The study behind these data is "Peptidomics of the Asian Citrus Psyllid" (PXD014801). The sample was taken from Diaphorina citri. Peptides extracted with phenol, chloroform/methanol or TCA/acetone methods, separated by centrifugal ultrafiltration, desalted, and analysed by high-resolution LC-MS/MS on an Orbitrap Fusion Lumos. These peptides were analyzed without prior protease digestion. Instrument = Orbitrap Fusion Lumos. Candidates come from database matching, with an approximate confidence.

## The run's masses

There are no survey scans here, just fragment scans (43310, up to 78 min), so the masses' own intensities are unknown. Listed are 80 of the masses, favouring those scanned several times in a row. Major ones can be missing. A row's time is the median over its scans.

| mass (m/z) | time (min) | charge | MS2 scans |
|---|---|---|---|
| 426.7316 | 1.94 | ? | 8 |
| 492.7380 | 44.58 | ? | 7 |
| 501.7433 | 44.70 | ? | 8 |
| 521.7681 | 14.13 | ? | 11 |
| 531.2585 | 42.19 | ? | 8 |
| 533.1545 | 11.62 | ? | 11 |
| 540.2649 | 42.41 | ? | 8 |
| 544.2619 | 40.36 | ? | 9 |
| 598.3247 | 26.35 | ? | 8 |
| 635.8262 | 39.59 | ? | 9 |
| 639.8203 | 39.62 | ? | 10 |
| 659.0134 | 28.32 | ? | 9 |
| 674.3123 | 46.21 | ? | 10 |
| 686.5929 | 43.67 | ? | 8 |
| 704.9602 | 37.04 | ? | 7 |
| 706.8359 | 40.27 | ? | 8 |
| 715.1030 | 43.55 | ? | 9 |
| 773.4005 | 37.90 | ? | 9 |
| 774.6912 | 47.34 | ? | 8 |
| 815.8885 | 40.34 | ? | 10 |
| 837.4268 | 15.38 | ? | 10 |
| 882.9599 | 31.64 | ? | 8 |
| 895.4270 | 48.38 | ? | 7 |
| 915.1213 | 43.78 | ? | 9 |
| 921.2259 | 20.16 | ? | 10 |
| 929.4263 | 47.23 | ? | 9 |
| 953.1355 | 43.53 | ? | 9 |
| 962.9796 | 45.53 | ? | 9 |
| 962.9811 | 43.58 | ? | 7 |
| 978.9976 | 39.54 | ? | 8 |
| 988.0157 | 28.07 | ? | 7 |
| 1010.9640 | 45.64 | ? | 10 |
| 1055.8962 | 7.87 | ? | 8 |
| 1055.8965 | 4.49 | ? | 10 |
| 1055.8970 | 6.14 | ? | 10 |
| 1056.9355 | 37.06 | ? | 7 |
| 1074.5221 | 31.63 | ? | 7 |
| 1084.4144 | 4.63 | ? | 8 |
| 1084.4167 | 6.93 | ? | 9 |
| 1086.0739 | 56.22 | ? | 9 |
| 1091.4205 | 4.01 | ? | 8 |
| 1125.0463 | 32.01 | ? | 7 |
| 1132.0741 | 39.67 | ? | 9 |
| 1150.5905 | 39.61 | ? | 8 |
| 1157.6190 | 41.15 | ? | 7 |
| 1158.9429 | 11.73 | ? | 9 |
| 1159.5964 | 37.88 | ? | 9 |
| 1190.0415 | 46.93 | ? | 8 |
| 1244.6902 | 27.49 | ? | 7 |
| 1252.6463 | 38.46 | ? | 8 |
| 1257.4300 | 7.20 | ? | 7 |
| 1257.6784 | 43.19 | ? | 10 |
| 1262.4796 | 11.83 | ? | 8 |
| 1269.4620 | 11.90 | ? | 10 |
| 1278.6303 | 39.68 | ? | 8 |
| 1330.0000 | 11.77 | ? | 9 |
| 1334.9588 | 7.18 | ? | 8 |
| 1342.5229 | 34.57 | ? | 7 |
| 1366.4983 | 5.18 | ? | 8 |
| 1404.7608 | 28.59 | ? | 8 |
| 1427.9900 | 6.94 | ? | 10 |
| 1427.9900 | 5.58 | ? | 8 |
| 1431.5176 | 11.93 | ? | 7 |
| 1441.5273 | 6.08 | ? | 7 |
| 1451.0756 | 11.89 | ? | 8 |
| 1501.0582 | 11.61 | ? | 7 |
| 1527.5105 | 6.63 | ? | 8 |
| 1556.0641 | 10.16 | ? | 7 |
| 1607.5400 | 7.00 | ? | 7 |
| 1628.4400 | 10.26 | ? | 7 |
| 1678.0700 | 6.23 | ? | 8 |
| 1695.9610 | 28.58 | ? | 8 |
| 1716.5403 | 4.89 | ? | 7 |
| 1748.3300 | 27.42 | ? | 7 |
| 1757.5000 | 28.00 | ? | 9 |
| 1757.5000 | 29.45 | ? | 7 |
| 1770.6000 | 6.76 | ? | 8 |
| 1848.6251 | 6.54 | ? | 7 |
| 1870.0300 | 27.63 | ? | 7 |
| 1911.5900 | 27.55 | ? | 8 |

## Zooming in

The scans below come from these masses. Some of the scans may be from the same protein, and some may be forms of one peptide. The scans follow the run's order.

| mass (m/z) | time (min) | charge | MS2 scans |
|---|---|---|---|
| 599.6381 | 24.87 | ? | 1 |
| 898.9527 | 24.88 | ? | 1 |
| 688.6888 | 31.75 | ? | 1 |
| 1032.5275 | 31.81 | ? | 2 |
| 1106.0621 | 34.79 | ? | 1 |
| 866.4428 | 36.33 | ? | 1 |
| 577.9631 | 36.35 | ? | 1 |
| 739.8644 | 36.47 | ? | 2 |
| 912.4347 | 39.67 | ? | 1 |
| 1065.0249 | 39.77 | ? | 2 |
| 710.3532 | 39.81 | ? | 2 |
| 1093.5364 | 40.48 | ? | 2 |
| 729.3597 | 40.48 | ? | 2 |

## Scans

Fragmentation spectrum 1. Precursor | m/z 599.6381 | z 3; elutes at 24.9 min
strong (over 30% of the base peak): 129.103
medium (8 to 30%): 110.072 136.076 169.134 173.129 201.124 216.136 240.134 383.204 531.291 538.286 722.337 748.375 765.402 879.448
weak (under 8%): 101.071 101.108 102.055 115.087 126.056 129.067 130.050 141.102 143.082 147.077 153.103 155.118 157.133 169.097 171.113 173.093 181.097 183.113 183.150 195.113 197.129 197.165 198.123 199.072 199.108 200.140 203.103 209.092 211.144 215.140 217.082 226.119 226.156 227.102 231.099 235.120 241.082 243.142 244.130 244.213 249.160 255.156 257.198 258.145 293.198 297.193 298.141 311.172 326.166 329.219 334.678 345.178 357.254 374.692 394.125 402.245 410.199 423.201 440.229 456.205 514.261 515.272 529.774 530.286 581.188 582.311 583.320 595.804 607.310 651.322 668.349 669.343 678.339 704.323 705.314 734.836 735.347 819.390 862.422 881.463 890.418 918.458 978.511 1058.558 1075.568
Candidate sequences:
1. KSIYDDPVNPHERIN 99%
Source protein: Uncharacterized protein LOC103524647 isoform X1 (LOC103524647, A0A1S3DUM4)
Peak identities: 765.402 (y6), 722.337 (b6), 136.076 (imm Y), 879.448 (y7), 383.204 (y6^2), 110.072 (imm H), 538.286 (y9^2), 748.375 (y6-NH3), 531.291 (y4), 216.136 (b2), 334.678 (y5^2), 102.055 (imm E), 311.172 (internal-PVN), 668.349 (y5), 394.125 (internal-YDD), 1075.568 (y9), 198.123 (b2-H2O), 199.108 (b2-NH3), 326.166 (y5-NH3^2), 704.323 (b6-H2O), 862.422 (y7-NH3), 607.310 (b5), 374.692 (y6-NH3^2), 529.774 (y9-NH3^2), 402.245 (y3), 918.458 (b8), 440.229 (y7^2), 705.314 (b6-NH3), 651.322 (y5-NH3), 514.261 (y4-NH3), 101.108 (a1), 329.219 (b3), 595.804 (y10^2), 410.199 (b7^2), 819.390 (b7), 978.511 (y8)

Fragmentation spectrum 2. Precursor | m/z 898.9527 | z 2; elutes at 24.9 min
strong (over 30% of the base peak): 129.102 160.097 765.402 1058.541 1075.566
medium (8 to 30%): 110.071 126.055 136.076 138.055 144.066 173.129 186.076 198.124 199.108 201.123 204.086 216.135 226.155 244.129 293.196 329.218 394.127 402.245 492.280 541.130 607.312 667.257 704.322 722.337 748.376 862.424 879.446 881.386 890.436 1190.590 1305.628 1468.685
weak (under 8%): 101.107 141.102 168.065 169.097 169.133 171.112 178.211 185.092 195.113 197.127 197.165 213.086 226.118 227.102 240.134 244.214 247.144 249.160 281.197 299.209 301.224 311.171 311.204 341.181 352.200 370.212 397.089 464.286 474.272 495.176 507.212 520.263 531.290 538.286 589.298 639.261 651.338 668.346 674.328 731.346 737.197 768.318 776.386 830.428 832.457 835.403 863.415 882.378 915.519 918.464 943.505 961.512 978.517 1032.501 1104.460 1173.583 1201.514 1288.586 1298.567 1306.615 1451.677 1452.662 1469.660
The same neutral mass as scan 1, at another charge and at about the same time. Recurring here: that scan's y3, y4, y5, y6, y7, y8, y9 and y9^2.
Candidate sequences:
1. KSIYDDPVNPHERIN 99%
Source protein: Uncharacterized protein LOC103524647 isoform X1 (LOC103524647, A0A1S3DUM4)
Peak identities: 1075.566 (y9), 765.402 (y6), 1058.541 (y9-NH3), 722.337 (b6), 879.446 (y7), 1190.590 (y10), 110.071 (imm H), 748.376 (y6-NH3), 402.245 (y3), 136.076 (imm Y), 1305.628 (y11), 607.312 (b5), 890.436 (precursor-NH3^2), 1468.685 (y12), 199.108 (b2-NH3), 492.280 (b4), 329.218 (b3), 394.127 (internal-YDD), 216.135 (b2), 862.424 (y7-NH3), 198.124 (b2-H2O), 201.123 (internal-SI), 173.129 (internal-SI-CO), 704.322 (b6-H2O), 311.204 (b3-H2O), 1173.583 (y10-NH3), 464.286 (a4), 538.286 (y9^2), 531.290 (y4), 311.171 (internal-PVN), 776.386 (b13^2), 101.107 (a1), 1032.501 (b9), 1451.677 (y12-NH3), 474.272 (b4-H2O), 918.464 (b8), 668.346 (y5), 169.133 (internal-PV-CO), 185.092 (internal-DP-CO), 589.298 (b5-H2O), 978.517 (y8), 301.224 (a3), 1288.586 (y11-NH3), 213.086 (internal-DP), 520.263 (internal-PHER), 197.127 (internal-PV), 674.328 (internal-PVNPHE), 507.212 (internal-IYDD)

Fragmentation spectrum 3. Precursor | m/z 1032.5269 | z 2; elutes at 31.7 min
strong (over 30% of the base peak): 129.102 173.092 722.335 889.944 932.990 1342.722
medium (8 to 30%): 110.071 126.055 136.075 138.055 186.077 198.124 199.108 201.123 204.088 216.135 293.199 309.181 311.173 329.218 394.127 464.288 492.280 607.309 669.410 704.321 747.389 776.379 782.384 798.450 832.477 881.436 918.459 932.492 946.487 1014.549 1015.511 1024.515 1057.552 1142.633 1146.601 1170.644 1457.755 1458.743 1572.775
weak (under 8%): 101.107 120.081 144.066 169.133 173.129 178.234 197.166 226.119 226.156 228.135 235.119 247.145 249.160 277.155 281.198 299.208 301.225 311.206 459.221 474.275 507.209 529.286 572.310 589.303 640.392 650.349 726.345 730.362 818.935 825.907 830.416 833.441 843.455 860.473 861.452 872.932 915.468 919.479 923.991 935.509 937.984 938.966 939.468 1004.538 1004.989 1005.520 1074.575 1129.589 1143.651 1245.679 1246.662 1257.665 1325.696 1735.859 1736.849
Relative to scan 1, this peptide measures about 267.15 Da heavier. The peaks in common include scan 1's b2, b3, b5, b6 and b8. Moved by the same mass: scan 1's y4 to 798.450 (y7 here), y5 to 935.509 (y8 here), y7 to 1146.601 (y10 here), y8 to 1245.679 (y11 here), y9 to 1342.722 (y12 here).
Candidate sequences:
1. KSIYDDPVNPHERINIPG 99%
Source protein: Uncharacterized protein LOC103524647 isoform X1 (LOC103524647, A0A1S3DUM4)
Peak identities: 1342.722 (y12), 722.335 (b6), 889.944 (b15^2), 173.092 (y2), 607.309 (b5), 1146.601 (y10), 946.487 (b16^2), 669.410 (y6), 1457.755 (y13), 747.389 (internal-PHERIN), 136.075 (imm Y), 329.218 (b3), 704.321 (b6-H2O), 110.071 (imm H), 492.280 (b4), 201.123 (internal-SI), 798.450 (y7), 881.436 (b15-NH3^2), 776.379 (b13^2), 918.459 (b8), 198.124 (b2-H2O), 394.127 (internal-YDD), 199.108 (b2-NH3), 1014.549 (y9-H2O), 311.173 (internal-PVN), 216.135 (b2), 464.288 (a4), 1572.775 (y14), 1129.589 (y10-NH3), 301.225 (a3), 937.984 (b16-NH3^2), 935.509 (y8), 474.275 (b4-H2O), 173.129 (internal-SI-CO), 589.303 (b5-H2O), 1245.679 (y11), 1736.849 (y15 13C), 249.160 (internal-IY-CO), 507.209 (internal-IYDD), 1735.859 (y15), 311.206 (b3-H2O), 277.155 (internal-IY), 101.107 (a1), 228.135 (internal-IN), 1325.696 (y12-NH3), 235.119 (internal-PH)

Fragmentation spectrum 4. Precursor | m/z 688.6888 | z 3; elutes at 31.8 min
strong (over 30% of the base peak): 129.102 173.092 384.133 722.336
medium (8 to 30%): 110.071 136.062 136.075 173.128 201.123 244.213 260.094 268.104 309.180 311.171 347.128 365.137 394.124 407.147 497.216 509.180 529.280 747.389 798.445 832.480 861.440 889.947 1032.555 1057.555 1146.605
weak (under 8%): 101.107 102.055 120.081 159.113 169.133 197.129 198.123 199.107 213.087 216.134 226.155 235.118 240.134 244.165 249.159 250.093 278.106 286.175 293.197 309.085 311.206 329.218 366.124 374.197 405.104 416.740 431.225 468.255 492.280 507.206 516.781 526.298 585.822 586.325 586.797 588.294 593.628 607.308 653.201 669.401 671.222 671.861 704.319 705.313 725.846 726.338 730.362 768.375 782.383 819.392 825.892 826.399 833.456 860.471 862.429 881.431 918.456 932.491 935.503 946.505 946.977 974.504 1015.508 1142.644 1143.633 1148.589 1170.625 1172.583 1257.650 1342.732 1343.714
Same neutral mass as scan 3, in a different charge state and at about the same time. Shared peaks include scan 3's b8, b15^2, y2, y6, y7, y8, y10 and y12.
Candidate sequences:
1. KSIYDDPVNPHERINIPG 99%
Source protein: Uncharacterized protein LOC103524647 isoform X1 (LOC103524647, A0A1S3DUM4)
Peak identities: 173.092 (y2), 722.336 (b6), 1032.555 (y9), 136.075 (imm Y), 889.947 (b15^2), 747.389 (internal-PHERIN), 110.071 (imm H), 1146.605 (y10), 311.171 (internal-PVN), 798.445 (y7), 394.124 (internal-YDD), 216.134 (b2), 607.308 (b5), 704.319 (b6-H2O), 881.431 (b15-NH3^2), 918.456 (b8), 935.503 (y8), 705.313 (b6-NH3), 199.107 (b2-NH3), 198.123 (b2-H2O), 329.218 (b3), 819.392 (b7), 311.206 (b3-H2O), 1342.732 (y12), 671.861 (y12^2), 507.206 (internal-IYDD), 669.401 (y6), 101.107 (a1), 286.175 (y3), 468.255 (y8^2), 516.781 (y9^2), 492.280 (b4), 102.055 (imm E)

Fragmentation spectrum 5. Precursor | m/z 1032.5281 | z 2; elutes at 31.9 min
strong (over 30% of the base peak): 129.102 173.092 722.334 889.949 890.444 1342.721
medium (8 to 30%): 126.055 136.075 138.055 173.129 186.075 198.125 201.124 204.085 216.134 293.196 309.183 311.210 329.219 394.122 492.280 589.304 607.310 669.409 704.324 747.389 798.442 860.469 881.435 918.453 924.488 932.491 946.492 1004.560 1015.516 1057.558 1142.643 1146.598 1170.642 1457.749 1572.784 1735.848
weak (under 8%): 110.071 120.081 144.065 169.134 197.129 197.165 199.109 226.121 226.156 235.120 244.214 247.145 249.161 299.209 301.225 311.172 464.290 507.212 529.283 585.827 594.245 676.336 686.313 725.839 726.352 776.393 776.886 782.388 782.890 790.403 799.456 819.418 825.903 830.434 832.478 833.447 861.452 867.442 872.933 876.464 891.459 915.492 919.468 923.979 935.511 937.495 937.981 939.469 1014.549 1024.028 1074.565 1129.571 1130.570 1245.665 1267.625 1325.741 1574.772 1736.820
The same precursor as scan 3 and at about the same time. Recurring here: that scan's y7, y8, y10, y11, y12, y13, y14 and y15.
Candidate sequences:
1. KSIYDDPVNPHERINIPG 99%
Source protein: Uncharacterized protein LOC103524647 isoform X1 (LOC103524647, A0A1S3DUM4)
Peak identities: 1342.721 (y12), 722.334 (b6), 890.444 (b15^2 13C), 173.092 (y2), 889.949 (b15^2), 1146.598 (y10), 607.310 (b5), 946.492 (b16^2), 881.435 (b15-NH3^2), 1457.749 (y13), 669.409 (y6), 136.075 (imm Y), 704.324 (b6-H2O), 747.389 (internal-PHERIN), 329.219 (b3), 394.122 (internal-YDD), 492.280 (b4), 1015.516 (y9-NH3), 798.442 (y7), 918.453 (b8), 1572.784 (y14), 216.134 (b2), 311.210 (b3-H2O), 173.129 (internal-SI-CO), 198.125 (b2-H2O), 589.304 (b5-H2O), 1735.848 (y15), 201.124 (internal-SI), 311.172 (internal-PVN), 935.511 (y8), 199.109 (b2-NH3), 1245.665 (y11), 776.393 (b13^2), 937.981 (b16-NH3^2), 1014.549 (y9-H2O), 110.071 (imm H), 169.134 (internal-PV-CO), 464.290 (a4), 1024.028 (precursor-NH3^2), 507.212 (internal-IYDD), 301.225 (a3), 1129.571 (b10), 937.495 (b16-H2O^2), 197.129 (internal-PV), 235.120 (internal-PH)

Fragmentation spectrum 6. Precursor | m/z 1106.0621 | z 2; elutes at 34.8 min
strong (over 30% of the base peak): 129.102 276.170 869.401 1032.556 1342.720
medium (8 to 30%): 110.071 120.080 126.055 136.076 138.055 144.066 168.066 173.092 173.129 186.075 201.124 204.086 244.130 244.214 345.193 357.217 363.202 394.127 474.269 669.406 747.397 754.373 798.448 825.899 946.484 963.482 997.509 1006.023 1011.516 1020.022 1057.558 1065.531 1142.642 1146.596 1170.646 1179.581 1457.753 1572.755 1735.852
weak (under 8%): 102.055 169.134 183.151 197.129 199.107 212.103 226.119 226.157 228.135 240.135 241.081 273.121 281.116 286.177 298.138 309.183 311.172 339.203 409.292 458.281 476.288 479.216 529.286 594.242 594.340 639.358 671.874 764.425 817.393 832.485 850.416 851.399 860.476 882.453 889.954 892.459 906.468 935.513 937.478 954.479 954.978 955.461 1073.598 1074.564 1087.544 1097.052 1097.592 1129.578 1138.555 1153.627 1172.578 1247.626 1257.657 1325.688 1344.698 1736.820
Against scan 4, this peptide measures about 147.07 Da heavier. The peaks in common include scan 4's y3, y6, y7, y8, y9, y10, y12 and y12^2. Shifted by that mass: scan 4's b2 to 363.202 (b3 here), b3 to 476.288 (b4 here), b4 to 639.358 (b5 here), b5 to 754.373 (b6 here), b6 to 869.401 (b7 here).
Candidate sequences:
1. FKSIYDDPVNPHERINIPG 99%
Source protein: Uncharacterized protein LOC103524647 isoform X1 (LOC103524647, A0A1S3DUM4)
Peak identities: 1342.720 (y12), 1032.556 (y9), 276.170 (b2), 869.401 (b7), 120.080 (imm F), 1020.022 (b17^2), 173.092 (y2), 963.482 (b16^2), 1146.596 (y10), 363.202 (b3), 1457.753 (y13), 1735.852 (y15), 136.076 (imm Y), 754.373 (b6), 1572.755 (y14), 110.071 (imm H), 669.406 (y6), 394.127 (internal-YDD), 1179.581 (b10), 201.124 (internal-SI), 173.129 (internal-SI-CO), 798.448 (y7), 1011.516 (b17-NH3^2), 345.193 (b3-H2O), 1065.531 (b9), 954.978 (b16-NH3^2), 476.288 (b4), 169.134 (internal-PV-CO), 639.358 (b5), 311.172 (internal-PVN), 851.399 (b7-H2O), 286.177 (y3), 228.135 (internal-IN), 479.216 (internal-SIYD), 935.513 (y8), 954.479 (b16-H2O^2), 197.129 (internal-PV), 458.281 (b4-H2O), 671.874 (y12^2), 1325.688 (y12-NH3), 212.103 (internal-NP), 1097.052 (precursor-H2O^2), 1129.578 (y10-NH3), 102.055 (imm E), 906.468 (b15^2)

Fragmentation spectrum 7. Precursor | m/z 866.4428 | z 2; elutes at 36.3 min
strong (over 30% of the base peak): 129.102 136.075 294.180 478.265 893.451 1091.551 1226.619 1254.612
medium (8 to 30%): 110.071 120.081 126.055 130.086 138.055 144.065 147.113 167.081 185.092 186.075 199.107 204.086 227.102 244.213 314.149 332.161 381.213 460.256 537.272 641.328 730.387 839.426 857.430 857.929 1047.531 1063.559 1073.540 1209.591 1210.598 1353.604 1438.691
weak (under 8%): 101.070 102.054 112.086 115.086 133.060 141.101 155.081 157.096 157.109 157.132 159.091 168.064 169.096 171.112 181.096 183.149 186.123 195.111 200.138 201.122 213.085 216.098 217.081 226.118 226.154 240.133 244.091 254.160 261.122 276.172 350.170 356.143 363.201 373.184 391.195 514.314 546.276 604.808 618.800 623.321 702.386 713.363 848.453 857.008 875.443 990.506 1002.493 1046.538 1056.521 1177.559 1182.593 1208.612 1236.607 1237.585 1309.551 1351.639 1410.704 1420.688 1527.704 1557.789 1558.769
Candidate sequences:
1. RPFISEYPTYPSFK 99%
Source protein: Uncharacterized protein LOC103524647 isoform X1 (LOC103524647, A0A1S3DUM4)
Peak identities: 478.265 (y4), 136.075 (imm Y), 129.102 (y1-H2O), 1226.619 (a10), 1254.612 (b10), 294.180 (y2), 893.451 (b7), 1091.551 (b9), 120.081 (imm F), 730.387 (b6), 1073.540 (b9-H2O), 147.113 (y1), 381.213 (y3), 857.929 (precursor-NH3^2), 185.092 (internal-PS), 314.149 (internal-PSF-H2O), 857.430 (precursor-H2O^2), 1063.559 (a9), 460.256 (y4-H2O), 641.328 (y5), 839.426 (y7), 130.086 (y1-NH3), 199.107 (internal-PT), 167.081 (internal-PS-H2O), 332.161 (internal-PSF), 1438.691 (b12), 537.272 (b9-H2O^2), 276.172 (y2-H2O), 1237.585 (b10-NH3), 171.112 (internal-PT-CO), 1236.607 (b10-H2O), 1002.493 (y8), 102.054 (imm E), 1410.704 (a12), 1420.688 (b12-H2O), 157.096 (internal-PS-CO), 181.096 (internal-PT-H2O), 546.276 (b9^2), 363.201 (y3-H2O), 201.122 (internal-IS), 618.800 (b10-H2O^2), 623.321 (y5-H2O), 713.363 (b6-NH3), 217.081 (internal-SE), 875.443 (b7-H2O), 261.122 (internal-YP), 112.086 (imm R-NH3), 514.314 (b4), 990.506 (b8), 254.160 (b2)

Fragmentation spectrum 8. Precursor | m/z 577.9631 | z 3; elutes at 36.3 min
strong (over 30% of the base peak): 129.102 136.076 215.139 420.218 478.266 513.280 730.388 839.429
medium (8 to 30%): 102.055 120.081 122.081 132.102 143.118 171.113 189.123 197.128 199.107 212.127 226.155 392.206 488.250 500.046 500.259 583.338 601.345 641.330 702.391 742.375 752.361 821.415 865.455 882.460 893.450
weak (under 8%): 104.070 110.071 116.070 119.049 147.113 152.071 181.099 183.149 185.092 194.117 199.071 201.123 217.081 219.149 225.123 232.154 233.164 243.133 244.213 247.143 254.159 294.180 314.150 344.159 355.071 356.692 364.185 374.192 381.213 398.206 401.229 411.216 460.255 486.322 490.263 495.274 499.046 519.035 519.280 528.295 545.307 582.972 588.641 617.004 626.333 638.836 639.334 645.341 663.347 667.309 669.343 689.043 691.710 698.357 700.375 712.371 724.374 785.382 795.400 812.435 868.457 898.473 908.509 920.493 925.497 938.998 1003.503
Same neutral mass as scan 7, in a different charge state and at about the same time. Shared peaks include that scan's b6, b7, y1, y2, y3, y4, y5 and y7.
Candidate sequences:
1. RPFISEYPTYPSFK 99%
Source protein: Uncharacterized protein LOC103524647 isoform X1 (LOC103524647, A0A1S3DUM4)
Peak identities: 136.076 (imm Y), 730.388 (b6), 478.266 (y4), 129.102 (y1-H2O), 839.429 (y7), 420.218 (y7^2), 893.450 (b7), 702.391 (a6), 120.081 (imm F), 742.375 (y6), 641.330 (y5), 865.455 (a7), 102.055 (imm E), 171.113 (internal-PT-CO), 583.338 (b5-H2O), 199.107 (internal-PT), 601.345 (b5), 821.415 (y7-H2O), 712.371 (b6-H2O), 294.180 (y2), 401.229 (b3), 147.113 (y1), 199.071 (internal-SE-H2O), 460.255 (y4-H2O), 364.185 (y3-NH3), 217.081 (internal-SE), 381.213 (y3), 181.099 (internal-PT-H2O), 185.092 (internal-PS), 411.216 (y7-H2O^2), 201.123 (internal-IS), 254.159 (b2), 356.692 (b6-H2O^2)

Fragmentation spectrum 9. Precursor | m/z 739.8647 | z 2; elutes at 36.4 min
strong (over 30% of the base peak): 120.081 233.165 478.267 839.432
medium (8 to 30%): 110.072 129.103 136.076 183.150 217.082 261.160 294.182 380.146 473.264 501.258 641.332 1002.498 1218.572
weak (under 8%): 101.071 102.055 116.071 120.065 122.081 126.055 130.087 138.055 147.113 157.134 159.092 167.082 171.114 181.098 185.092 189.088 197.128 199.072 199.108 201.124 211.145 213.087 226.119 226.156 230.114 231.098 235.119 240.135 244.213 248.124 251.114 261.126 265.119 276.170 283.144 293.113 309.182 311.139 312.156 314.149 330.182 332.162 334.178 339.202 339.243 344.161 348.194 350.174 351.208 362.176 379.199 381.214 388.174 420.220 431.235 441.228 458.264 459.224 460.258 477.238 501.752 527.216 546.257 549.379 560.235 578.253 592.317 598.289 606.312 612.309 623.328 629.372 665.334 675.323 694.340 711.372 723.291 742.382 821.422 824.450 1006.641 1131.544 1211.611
Against scan 8, this peptide measures about 253.15 Da lighter. The peaks in common include that scan's y1, y2, y3, y4, y5, y6, y7 and y7^2. Moved by the same mass: scan 8's b5 to 348.194 (b3 here), b6 to 477.238 (b4 here).
Candidate sequences:
1. FISEYPTYPSFK 99%
Source protein: Uncharacterized protein LOC103524647 isoform X1 (LOC103524647, A0A1S3DUM4)
Peak identities: 233.165 (a2), 478.267 (y4), 120.081 (imm F), 839.432 (y7), 129.103 (y1-H2O), 261.160 (b2), 1218.572 (y10), 136.076 (imm Y), 217.082 (internal-SE), 1002.498 (y8), 641.332 (y5), 380.146 (internal-SEY), 294.182 (y2), 330.182 (b3-H2O), 348.194 (b3), 460.258 (y4-H2O), 459.224 (b4-H2O), 420.220 (y7^2), 742.382 (y6), 201.124 (internal-IS), 381.214 (y3), 821.422 (y7-H2O), 314.149 (internal-PSF-H2O), 189.088 (internal-SE-CO), 185.092 (internal-PS), 477.238 (b4), 199.108 (internal-PT), 332.162 (internal-PSF), 181.098 (internal-PT-H2O), 102.055 (imm E), 147.113 (y1), 1131.544 (y9), 501.752 (y8^2), 171.114 (internal-PT-CO), 167.082 (internal-PS-H2O), 130.087 (y1-NH3), 261.126 (internal-YP), 293.113 (internal-EY), 623.328 (y5-H2O), 276.170 (y2-H2O), 199.072 (internal-SE-H2O), 546.257 (internal-PTYPS), 265.119 (internal-TY)

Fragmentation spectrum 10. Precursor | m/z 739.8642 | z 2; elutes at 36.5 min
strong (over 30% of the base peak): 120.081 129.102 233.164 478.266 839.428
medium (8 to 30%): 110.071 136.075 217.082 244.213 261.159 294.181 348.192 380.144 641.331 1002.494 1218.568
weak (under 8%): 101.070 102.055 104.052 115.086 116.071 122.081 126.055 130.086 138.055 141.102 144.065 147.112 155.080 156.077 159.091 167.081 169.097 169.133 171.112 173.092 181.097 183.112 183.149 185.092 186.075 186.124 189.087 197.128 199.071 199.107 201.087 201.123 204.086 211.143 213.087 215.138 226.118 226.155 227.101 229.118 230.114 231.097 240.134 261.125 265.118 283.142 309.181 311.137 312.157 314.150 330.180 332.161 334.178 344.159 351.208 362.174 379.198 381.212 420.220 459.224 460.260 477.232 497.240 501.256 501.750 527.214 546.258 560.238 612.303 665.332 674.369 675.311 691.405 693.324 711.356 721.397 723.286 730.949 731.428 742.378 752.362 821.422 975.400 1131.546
The same precursor as scan 9 and at about the same time. Recurring here: that scan's y5, y6, y7, y7^2, y8, y8^2, y9 and y10.
Candidate sequences:
1. FISEYPTYPSFK 99%
Source protein: Uncharacterized protein LOC103524647 isoform X1 (LOC103524647, A0A1S3DUM4)
Peak identities: 233.164 (a2), 478.266 (y4), 120.081 (imm F), 839.428 (y7), 129.102 (y1-H2O), 1218.568 (y10), 261.159 (b2), 136.075 (imm Y), 217.082 (internal-SE), 1002.494 (y8), 380.144 (internal-SEY), 641.331 (y5), 348.192 (b3), 294.181 (y2), 330.180 (b3-H2O), 420.220 (y7^2), 459.224 (b4-H2O), 742.378 (y6), 201.123 (internal-IS), 102.055 (imm E), 460.260 (y4-H2O), 199.107 (internal-PT), 185.092 (internal-PS), 189.087 (internal-SE-CO), 1131.546 (y9), 314.150 (internal-PSF-H2O), 381.212 (y3), 821.422 (y7-H2O), 477.232 (b4), 332.161 (internal-PSF), 147.112 (y1), 181.097 (internal-PT-H2O), 199.071 (internal-SE-H2O), 183.112 (internal-IS-H2O), 171.112 (internal-PT-CO), 261.125 (internal-YP), 167.081 (internal-PS-H2O), 501.750 (y8^2), 693.324 (internal-PTYPSF), 265.118 (internal-TY), 546.258 (internal-PTYPS), 130.086 (y1-NH3)

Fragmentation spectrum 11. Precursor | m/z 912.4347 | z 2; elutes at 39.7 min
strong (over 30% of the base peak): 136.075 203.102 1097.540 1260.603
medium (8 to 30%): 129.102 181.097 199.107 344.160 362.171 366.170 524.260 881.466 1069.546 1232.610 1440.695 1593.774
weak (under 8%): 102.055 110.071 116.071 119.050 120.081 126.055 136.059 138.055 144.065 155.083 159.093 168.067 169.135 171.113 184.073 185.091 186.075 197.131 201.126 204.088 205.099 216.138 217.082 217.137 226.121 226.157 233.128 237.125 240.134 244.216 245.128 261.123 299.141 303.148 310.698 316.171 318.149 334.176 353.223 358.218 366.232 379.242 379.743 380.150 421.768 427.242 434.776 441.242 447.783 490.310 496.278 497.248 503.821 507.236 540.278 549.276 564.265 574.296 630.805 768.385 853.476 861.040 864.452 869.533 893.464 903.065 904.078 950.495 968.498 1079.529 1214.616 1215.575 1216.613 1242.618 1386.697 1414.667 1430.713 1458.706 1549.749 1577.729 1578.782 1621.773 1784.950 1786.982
Candidate sequences:
1. GFYRPFISEYPTYPS 99%
Source protein: Uncharacterized protein LOC103524647 isoform X1 (LOC103524647, A0A1S3DUM4)
Peak identities: 203.102 (y2), 136.075 (imm Y), 1097.540 (b9), 1260.603 (b10), 181.097 (internal-PT-H2O), 1593.774 (a13), 344.160 (internal-YPT-H2O), 1232.610 (a10), 366.170 (y3), 1440.695 (b12-H2O), 199.107 (internal-PT), 1069.546 (a9), 524.260 (b4), 881.466 (b7), 362.171 (internal-YPT), 1430.713 (a12), 853.476 (a7), 1458.706 (b12), 261.123 (internal-YP), 171.113 (internal-PT-CO), 1621.773 (b13), 233.128 (internal-YP-CO), 120.081 (imm F), 564.265 (y5), 217.082 (internal-SE), 968.498 (b8), 245.128 (internal-PF), 102.055 (imm E), 768.385 (b6), 630.805 (b10^2), 950.495 (b8-H2O), 185.091 (y2-H2O), 549.276 (b9^2), 1079.529 (b9-H2O), 205.099 (b2), 507.236 (b4-NH3), 441.242 (b7^2)

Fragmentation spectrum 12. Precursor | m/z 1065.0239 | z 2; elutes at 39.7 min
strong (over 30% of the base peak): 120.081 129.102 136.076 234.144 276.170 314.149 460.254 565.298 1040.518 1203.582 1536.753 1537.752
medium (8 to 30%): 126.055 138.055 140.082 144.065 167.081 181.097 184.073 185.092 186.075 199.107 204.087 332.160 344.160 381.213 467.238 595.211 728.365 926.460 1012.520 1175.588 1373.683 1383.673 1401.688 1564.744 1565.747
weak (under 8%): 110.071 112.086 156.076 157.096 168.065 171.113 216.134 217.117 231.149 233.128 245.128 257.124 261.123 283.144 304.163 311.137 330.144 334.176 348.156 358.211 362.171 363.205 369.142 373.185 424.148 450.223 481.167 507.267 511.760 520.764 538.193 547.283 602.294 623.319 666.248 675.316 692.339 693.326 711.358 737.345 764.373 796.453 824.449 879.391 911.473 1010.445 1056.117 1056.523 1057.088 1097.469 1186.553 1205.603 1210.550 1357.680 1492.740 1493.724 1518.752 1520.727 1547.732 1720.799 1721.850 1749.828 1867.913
Candidate sequences:
1. FYRPFISEYPTYPSFKS 99%
Source protein: Uncharacterized protein LOC103524647 isoform X1 (LOC103524647, A0A1S3DUM4)
Peak identities: 565.298 (y5), 136.076 (imm Y), 120.081 (imm F), 1040.518 (b8), 1537.752 (a12 13C), 1536.753 (a12), 234.144 (y2), 460.254 (internal-PSFK), 1203.582 (b9), 314.149 (internal-PSF-H2O), 332.160 (internal-PSF), 1565.747 (y13), 1564.744 (b12), 467.238 (b3), 1175.588 (a9), 1401.688 (b11), 381.213 (y3), 1373.683 (a11), 926.460 (y8), 344.160 (internal-YPT-H2O), 728.365 (y6), 1383.673 (b11-H2O), 1012.520 (a8), 824.449 (b6), 796.453 (a6), 547.283 (y5-H2O), 283.144 (a2), 362.171 (internal-YPT), 363.205 (y3-H2O), 693.326 (internal-PTYPSF), 602.294 (b9^2), 348.156 (internal-YPS), 217.117 (y2-NH3), 330.144 (internal-YPS-H2O), 911.473 (b7), 520.764 (b8^2), 216.134 (y2-H2O), 358.211 (internal-PFI), 112.086 (imm R-NH3), 737.345 (internal-PFISEY), 711.358 (b5), 511.760 (b8-H2O^2), 311.137 (b2), 692.339 (b11-H2O^2), 1547.732 (b12-NH3), 1186.553 (b9-NH3)

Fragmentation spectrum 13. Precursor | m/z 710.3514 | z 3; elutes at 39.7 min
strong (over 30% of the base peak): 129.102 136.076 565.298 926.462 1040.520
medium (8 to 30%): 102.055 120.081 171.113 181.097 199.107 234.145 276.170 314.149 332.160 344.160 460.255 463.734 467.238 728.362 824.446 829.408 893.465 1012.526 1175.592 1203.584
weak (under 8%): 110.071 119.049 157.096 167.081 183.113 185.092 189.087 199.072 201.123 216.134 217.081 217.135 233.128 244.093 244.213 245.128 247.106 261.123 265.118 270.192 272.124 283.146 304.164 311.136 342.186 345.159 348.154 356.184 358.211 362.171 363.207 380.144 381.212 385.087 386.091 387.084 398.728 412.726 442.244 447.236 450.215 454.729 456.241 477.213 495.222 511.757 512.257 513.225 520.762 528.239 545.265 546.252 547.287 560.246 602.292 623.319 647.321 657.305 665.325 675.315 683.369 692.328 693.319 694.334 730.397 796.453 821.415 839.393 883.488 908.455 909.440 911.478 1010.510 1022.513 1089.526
Same neutral mass as scan 12, at another charge and at about the same time. Recurring here: that scan's b8^2, b9, b9^2, y2, y3, y5, y6 and y8.
Candidate sequences:
1. FYRPFISEYPTYPSFKS 99%
Source protein: Uncharacterized protein LOC103524647 isoform X1 (LOC103524647, A0A1S3DUM4)
Peak identities: 136.076 (imm Y), 1040.520 (b8), 565.298 (y5), 926.462 (y8), 460.255 (internal-PSFK), 1012.526 (a8), 463.734 (y8^2), 120.081 (imm F), 728.362 (y6), 1203.584 (b9), 276.170 (internal-FK), 467.238 (b3), 824.446 (b6), 344.160 (internal-YPT-H2O), 234.145 (y2), 199.107 (internal-PT), 1175.592 (a9), 181.097 (internal-PT-H2O), 102.055 (imm E), 314.149 (internal-PSF-H2O), 893.465 (b7-H2O), 171.113 (internal-PT-CO), 829.408 (y7), 332.160 (internal-PSF), 911.478 (b7), 217.081 (internal-SE), 245.128 (internal-PF), 362.171 (internal-YPT), 283.146 (a2), 796.453 (a6), 381.212 (y3), 447.236 (b7-H2O^2), 547.287 (y5-H2O), 217.135 (internal-PF-CO), 185.092 (internal-PS), 693.319 (internal-PTYPSF), 199.072 (internal-SE-H2O), 167.081 (internal-PS-H2O), 265.118 (internal-TY), 908.455 (y8-H2O), 456.241 (b7^2), 1089.526 (y9), 909.440 (y8-NH3), 261.123 (internal-YP), 247.106 (internal-TY-H2O), 233.128 (internal-YP-CO), 189.087 (internal-SE-CO), 512.257 (b8-H2O^2 13C), 511.757 (b8-H2O^2), 546.252 (internal-PTYPS), 520.762 (b8^2), 412.726 (b6^2), 358.211 (internal-PFI), 363.207 (y3-H2O), 450.215 (b3-NH3), 348.154 (internal-YPS), 694.334 (b5-NH3), 201.123 (internal-IS), 545.265 (y9^2), 380.144 (internal-SEY), 216.134 (y2-H2O), 495.222 (internal-YPSF), 183.113 (internal-IS-H2O), 1022.513 (b8-H2O), 311.136 (b2), 454.729 (y8-H2O^2), 602.292 (b9^2), 356.184 (b5^2), 157.096 (internal-PS-CO)

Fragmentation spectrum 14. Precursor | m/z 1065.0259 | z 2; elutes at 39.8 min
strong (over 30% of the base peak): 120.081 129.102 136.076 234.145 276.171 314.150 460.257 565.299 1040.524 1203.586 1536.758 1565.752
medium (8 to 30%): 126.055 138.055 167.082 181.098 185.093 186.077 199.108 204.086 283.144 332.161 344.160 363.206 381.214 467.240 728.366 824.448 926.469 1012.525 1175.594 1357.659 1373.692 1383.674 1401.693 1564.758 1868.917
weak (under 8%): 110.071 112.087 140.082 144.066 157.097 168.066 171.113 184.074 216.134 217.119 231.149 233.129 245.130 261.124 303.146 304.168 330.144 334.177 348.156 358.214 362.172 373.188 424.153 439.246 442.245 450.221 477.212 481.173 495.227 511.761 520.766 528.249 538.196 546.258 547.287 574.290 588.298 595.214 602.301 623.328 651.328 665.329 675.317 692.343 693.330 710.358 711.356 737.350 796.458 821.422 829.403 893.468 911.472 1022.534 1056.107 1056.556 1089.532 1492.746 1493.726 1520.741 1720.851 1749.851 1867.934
Same precursor as scan 12 and at about the same time. Recurring here: that scan's b11, b12, y2, y3, y5, y6, y8 and y13.
Candidate sequences:
1. FYRPFISEYPTYPSFKS 99%
Source protein: Uncharacterized protein LOC103524647 isoform X1 (LOC103524647, A0A1S3DUM4)
Peak identities: 565.299 (y5), 136.076 (imm Y), 1040.524 (b8), 276.171 (internal-FK), 1536.758 (a12), 1203.586 (b9), 460.257 (internal-PSFK), 234.145 (y2), 120.081 (imm F), 314.150 (internal-PSF-H2O), 1565.752 (y13), 467.240 (b3), 1564.758 (b12), 332.161 (internal-PSF), 1401.693 (b11), 185.093 (internal-PS), 167.082 (internal-PS-H2O), 381.214 (y3), 1175.594 (a9), 181.098 (internal-PT-H2O), 1373.692 (a11), 926.469 (y8), 728.366 (y6), 1383.674 (b11-H2O), 199.108 (internal-PT), 344.160 (internal-YPT-H2O), 824.448 (b6), 1012.525 (a8), 363.206 (y3-H2O), 283.144 (a2), 547.287 (y5-H2O), 171.113 (internal-PT-CO), 602.301 (b9^2), 245.130 (internal-PF), 362.172 (internal-YPT), 157.097 (internal-PS-CO), 520.766 (b8^2), 911.472 (b7), 216.134 (y2-H2O), 348.156 (internal-YPS), 330.144 (internal-YPS-H2O), 450.221 (b3-NH3), 261.124 (internal-YP), 693.330 (internal-PTYPSF), 737.350 (internal-PFISEY), 692.343 (b11-H2O^2), 1089.532 (y9), 112.087 (imm R-NH3), 711.356 (b5), 893.468 (b7-H2O), 217.119 (y2-NH3), 546.258 (internal-PTYPS), 710.358 (y6-H2O), 511.761 (b8-H2O^2), 439.246 (a3), 233.129 (internal-YP-CO), 574.290 (internal-PFISE), 358.214 (internal-PFI), 829.403 (y7), 495.227 (internal-YPSF)

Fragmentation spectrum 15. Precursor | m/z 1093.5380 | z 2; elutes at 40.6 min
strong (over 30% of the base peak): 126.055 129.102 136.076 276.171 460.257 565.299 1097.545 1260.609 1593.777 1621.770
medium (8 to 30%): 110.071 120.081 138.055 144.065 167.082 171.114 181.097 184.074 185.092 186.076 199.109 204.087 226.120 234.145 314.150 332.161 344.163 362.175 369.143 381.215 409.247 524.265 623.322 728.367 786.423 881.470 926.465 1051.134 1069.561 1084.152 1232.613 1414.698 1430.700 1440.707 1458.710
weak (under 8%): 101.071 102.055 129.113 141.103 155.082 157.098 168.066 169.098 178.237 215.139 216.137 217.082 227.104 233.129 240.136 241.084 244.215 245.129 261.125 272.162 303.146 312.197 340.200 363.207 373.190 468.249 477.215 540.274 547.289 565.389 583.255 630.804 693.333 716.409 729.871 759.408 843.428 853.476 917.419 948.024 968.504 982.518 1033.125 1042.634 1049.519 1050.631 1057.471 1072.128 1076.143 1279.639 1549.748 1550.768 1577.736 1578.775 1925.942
Against scan 14, the neutral mass is about 57.02 Da heavier. Shared peaks include that scan's y2, y3, y5, y6 and y8. Shifted by that mass: scan 14's b3 to 524.265 (b4 here), b6 to 881.470 (b7 here), b7 to 968.504 (b8 here), b8 to 1097.545 (b9 here), b9 to 1260.609 (b10 here).
Candidate sequences:
1. GFYRPFISEYPTYPSFKS 99%
Source protein: Uncharacterized protein LOC103524647 isoform X1 (LOC103524647, A0A1S3DUM4)
Peak identities: 565.299 (y5), 1593.777 (a13), 136.076 (imm Y), 1097.545 (b9), 1260.609 (b10), 460.257 (internal-PSFK), 1621.770 (b13), 314.150 (internal-PSF-H2O), 120.081 (imm F), 234.145 (y2), 1232.613 (a10), 524.265 (b4), 926.465 (y8), 332.161 (internal-PSF), 1458.710 (b12), 381.215 (y3), 344.163 (internal-YPT-H2O), 1440.707 (b12-H2O), 728.367 (y6), 881.470 (b7), 362.175 (internal-YPT), 547.289 (y5-H2O), 363.207 (y3-H2O), 853.476 (a7), 102.055 (imm E), 968.504 (b8), 468.249 (y4), 129.113 (imm R), 540.274 (b9-H2O^2), 630.804 (b10^2), 216.137 (y2-H2O)

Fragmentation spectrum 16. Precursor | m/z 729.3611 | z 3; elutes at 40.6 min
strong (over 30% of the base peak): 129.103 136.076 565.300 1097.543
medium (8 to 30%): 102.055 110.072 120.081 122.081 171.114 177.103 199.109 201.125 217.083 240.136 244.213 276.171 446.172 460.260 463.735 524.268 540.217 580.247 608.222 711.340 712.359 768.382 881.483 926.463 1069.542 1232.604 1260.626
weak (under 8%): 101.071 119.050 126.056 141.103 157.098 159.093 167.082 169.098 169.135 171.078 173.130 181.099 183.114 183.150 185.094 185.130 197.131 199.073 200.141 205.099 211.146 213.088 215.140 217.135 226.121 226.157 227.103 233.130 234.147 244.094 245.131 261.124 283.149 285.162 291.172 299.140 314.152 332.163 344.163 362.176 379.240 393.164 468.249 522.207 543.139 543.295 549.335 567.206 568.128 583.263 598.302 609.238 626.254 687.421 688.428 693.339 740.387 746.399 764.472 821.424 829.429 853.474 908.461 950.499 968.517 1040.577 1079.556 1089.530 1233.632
The same neutral mass as scan 15, at another charge and at about the same time. The peaks in common include scan 15's b7, b8, b9, b10, y2, y4, y5 and y8.
Candidate sequences:
1. GFYRPFISEYPTYPSFKS 99%
Source protein: Uncharacterized protein LOC103524647 isoform X1 (LOC103524647, A0A1S3DUM4)
Peak identities: 136.076 (imm Y), 1097.543 (b9), 565.300 (y5), 926.463 (y8), 120.081 (imm F), 711.340 (y6-NH3), 460.260 (internal-PSFK), 102.055 (imm E), 768.382 (b6), 463.735 (y8^2), 881.483 (b7), 1260.626 (b10), 524.268 (b4), 177.103 (a2), 234.147 (y2), 332.163 (internal-PSF), 344.163 (internal-YPT-H2O), 829.429 (y7), 968.517 (b8), 314.152 (internal-PSF-H2O), 853.474 (a7), 740.387 (a6), 205.099 (b2), 950.499 (b8-H2O), 468.249 (y4), 362.176 (internal-YPT), 283.149 (y5^2), 1089.530 (y9), 1079.556 (b9-H2O), 908.461 (y8-H2O)

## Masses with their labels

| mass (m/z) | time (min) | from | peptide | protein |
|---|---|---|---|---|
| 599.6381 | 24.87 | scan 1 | KSIYDDPVNPHERIN | Uncharacterized protein LOC103524647 isoform X1 (A0A1S3DUM4) |
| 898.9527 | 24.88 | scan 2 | KSIYDDPVNPHERIN | Uncharacterized protein LOC103524647 isoform X1 (A0A1S3DUM4) |
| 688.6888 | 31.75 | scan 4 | KSIYDDPVNPHERINIPG | Uncharacterized protein LOC103524647 isoform X1 (A0A1S3DUM4) |
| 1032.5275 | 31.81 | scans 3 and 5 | KSIYDDPVNPHERINIPG | Uncharacterized protein LOC103524647 isoform X1 (A0A1S3DUM4) |
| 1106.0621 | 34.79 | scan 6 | FKSIYDDPVNPHERINIPG | Uncharacterized protein LOC103524647 isoform X1 (A0A1S3DUM4) |
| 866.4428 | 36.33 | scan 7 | RPFISEYPTYPSFK | Uncharacterized protein LOC103524647 isoform X1 (A0A1S3DUM4) |
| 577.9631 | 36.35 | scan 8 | RPFISEYPTYPSFK | Uncharacterized protein LOC103524647 isoform X1 (A0A1S3DUM4) |
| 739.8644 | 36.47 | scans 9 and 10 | FISEYPTYPSFK | Uncharacterized protein LOC103524647 isoform X1 (A0A1S3DUM4) |
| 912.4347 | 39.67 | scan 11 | GFYRPFISEYPTYPS | Uncharacterized protein LOC103524647 isoform X1 (A0A1S3DUM4) |
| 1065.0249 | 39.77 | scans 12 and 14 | FYRPFISEYPTYPSFKS | Uncharacterized protein LOC103524647 isoform X1 (A0A1S3DUM4) |
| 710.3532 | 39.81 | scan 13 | FYRPFISEYPTYPSFKS | Uncharacterized protein LOC103524647 isoform X1 (A0A1S3DUM4) |
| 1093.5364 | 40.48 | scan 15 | GFYRPFISEYPTYPSFKS | Uncharacterized protein LOC103524647 isoform X1 (A0A1S3DUM4) |
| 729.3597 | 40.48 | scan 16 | GFYRPFISEYPTYPSFKS | Uncharacterized protein LOC103524647 isoform X1 (A0A1S3DUM4) |

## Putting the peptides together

- Scans 1, 2, 3, 4, 5, 6, 7, 8, 9, 10, 11, 12, 13, 14, 15 and 16: 8 peptides of Uncharacterized protein LOC103524647 isoform X1 (LOC103524647, A0A1S3DUM4). These scans cover residues 70-103 of its 241 residues.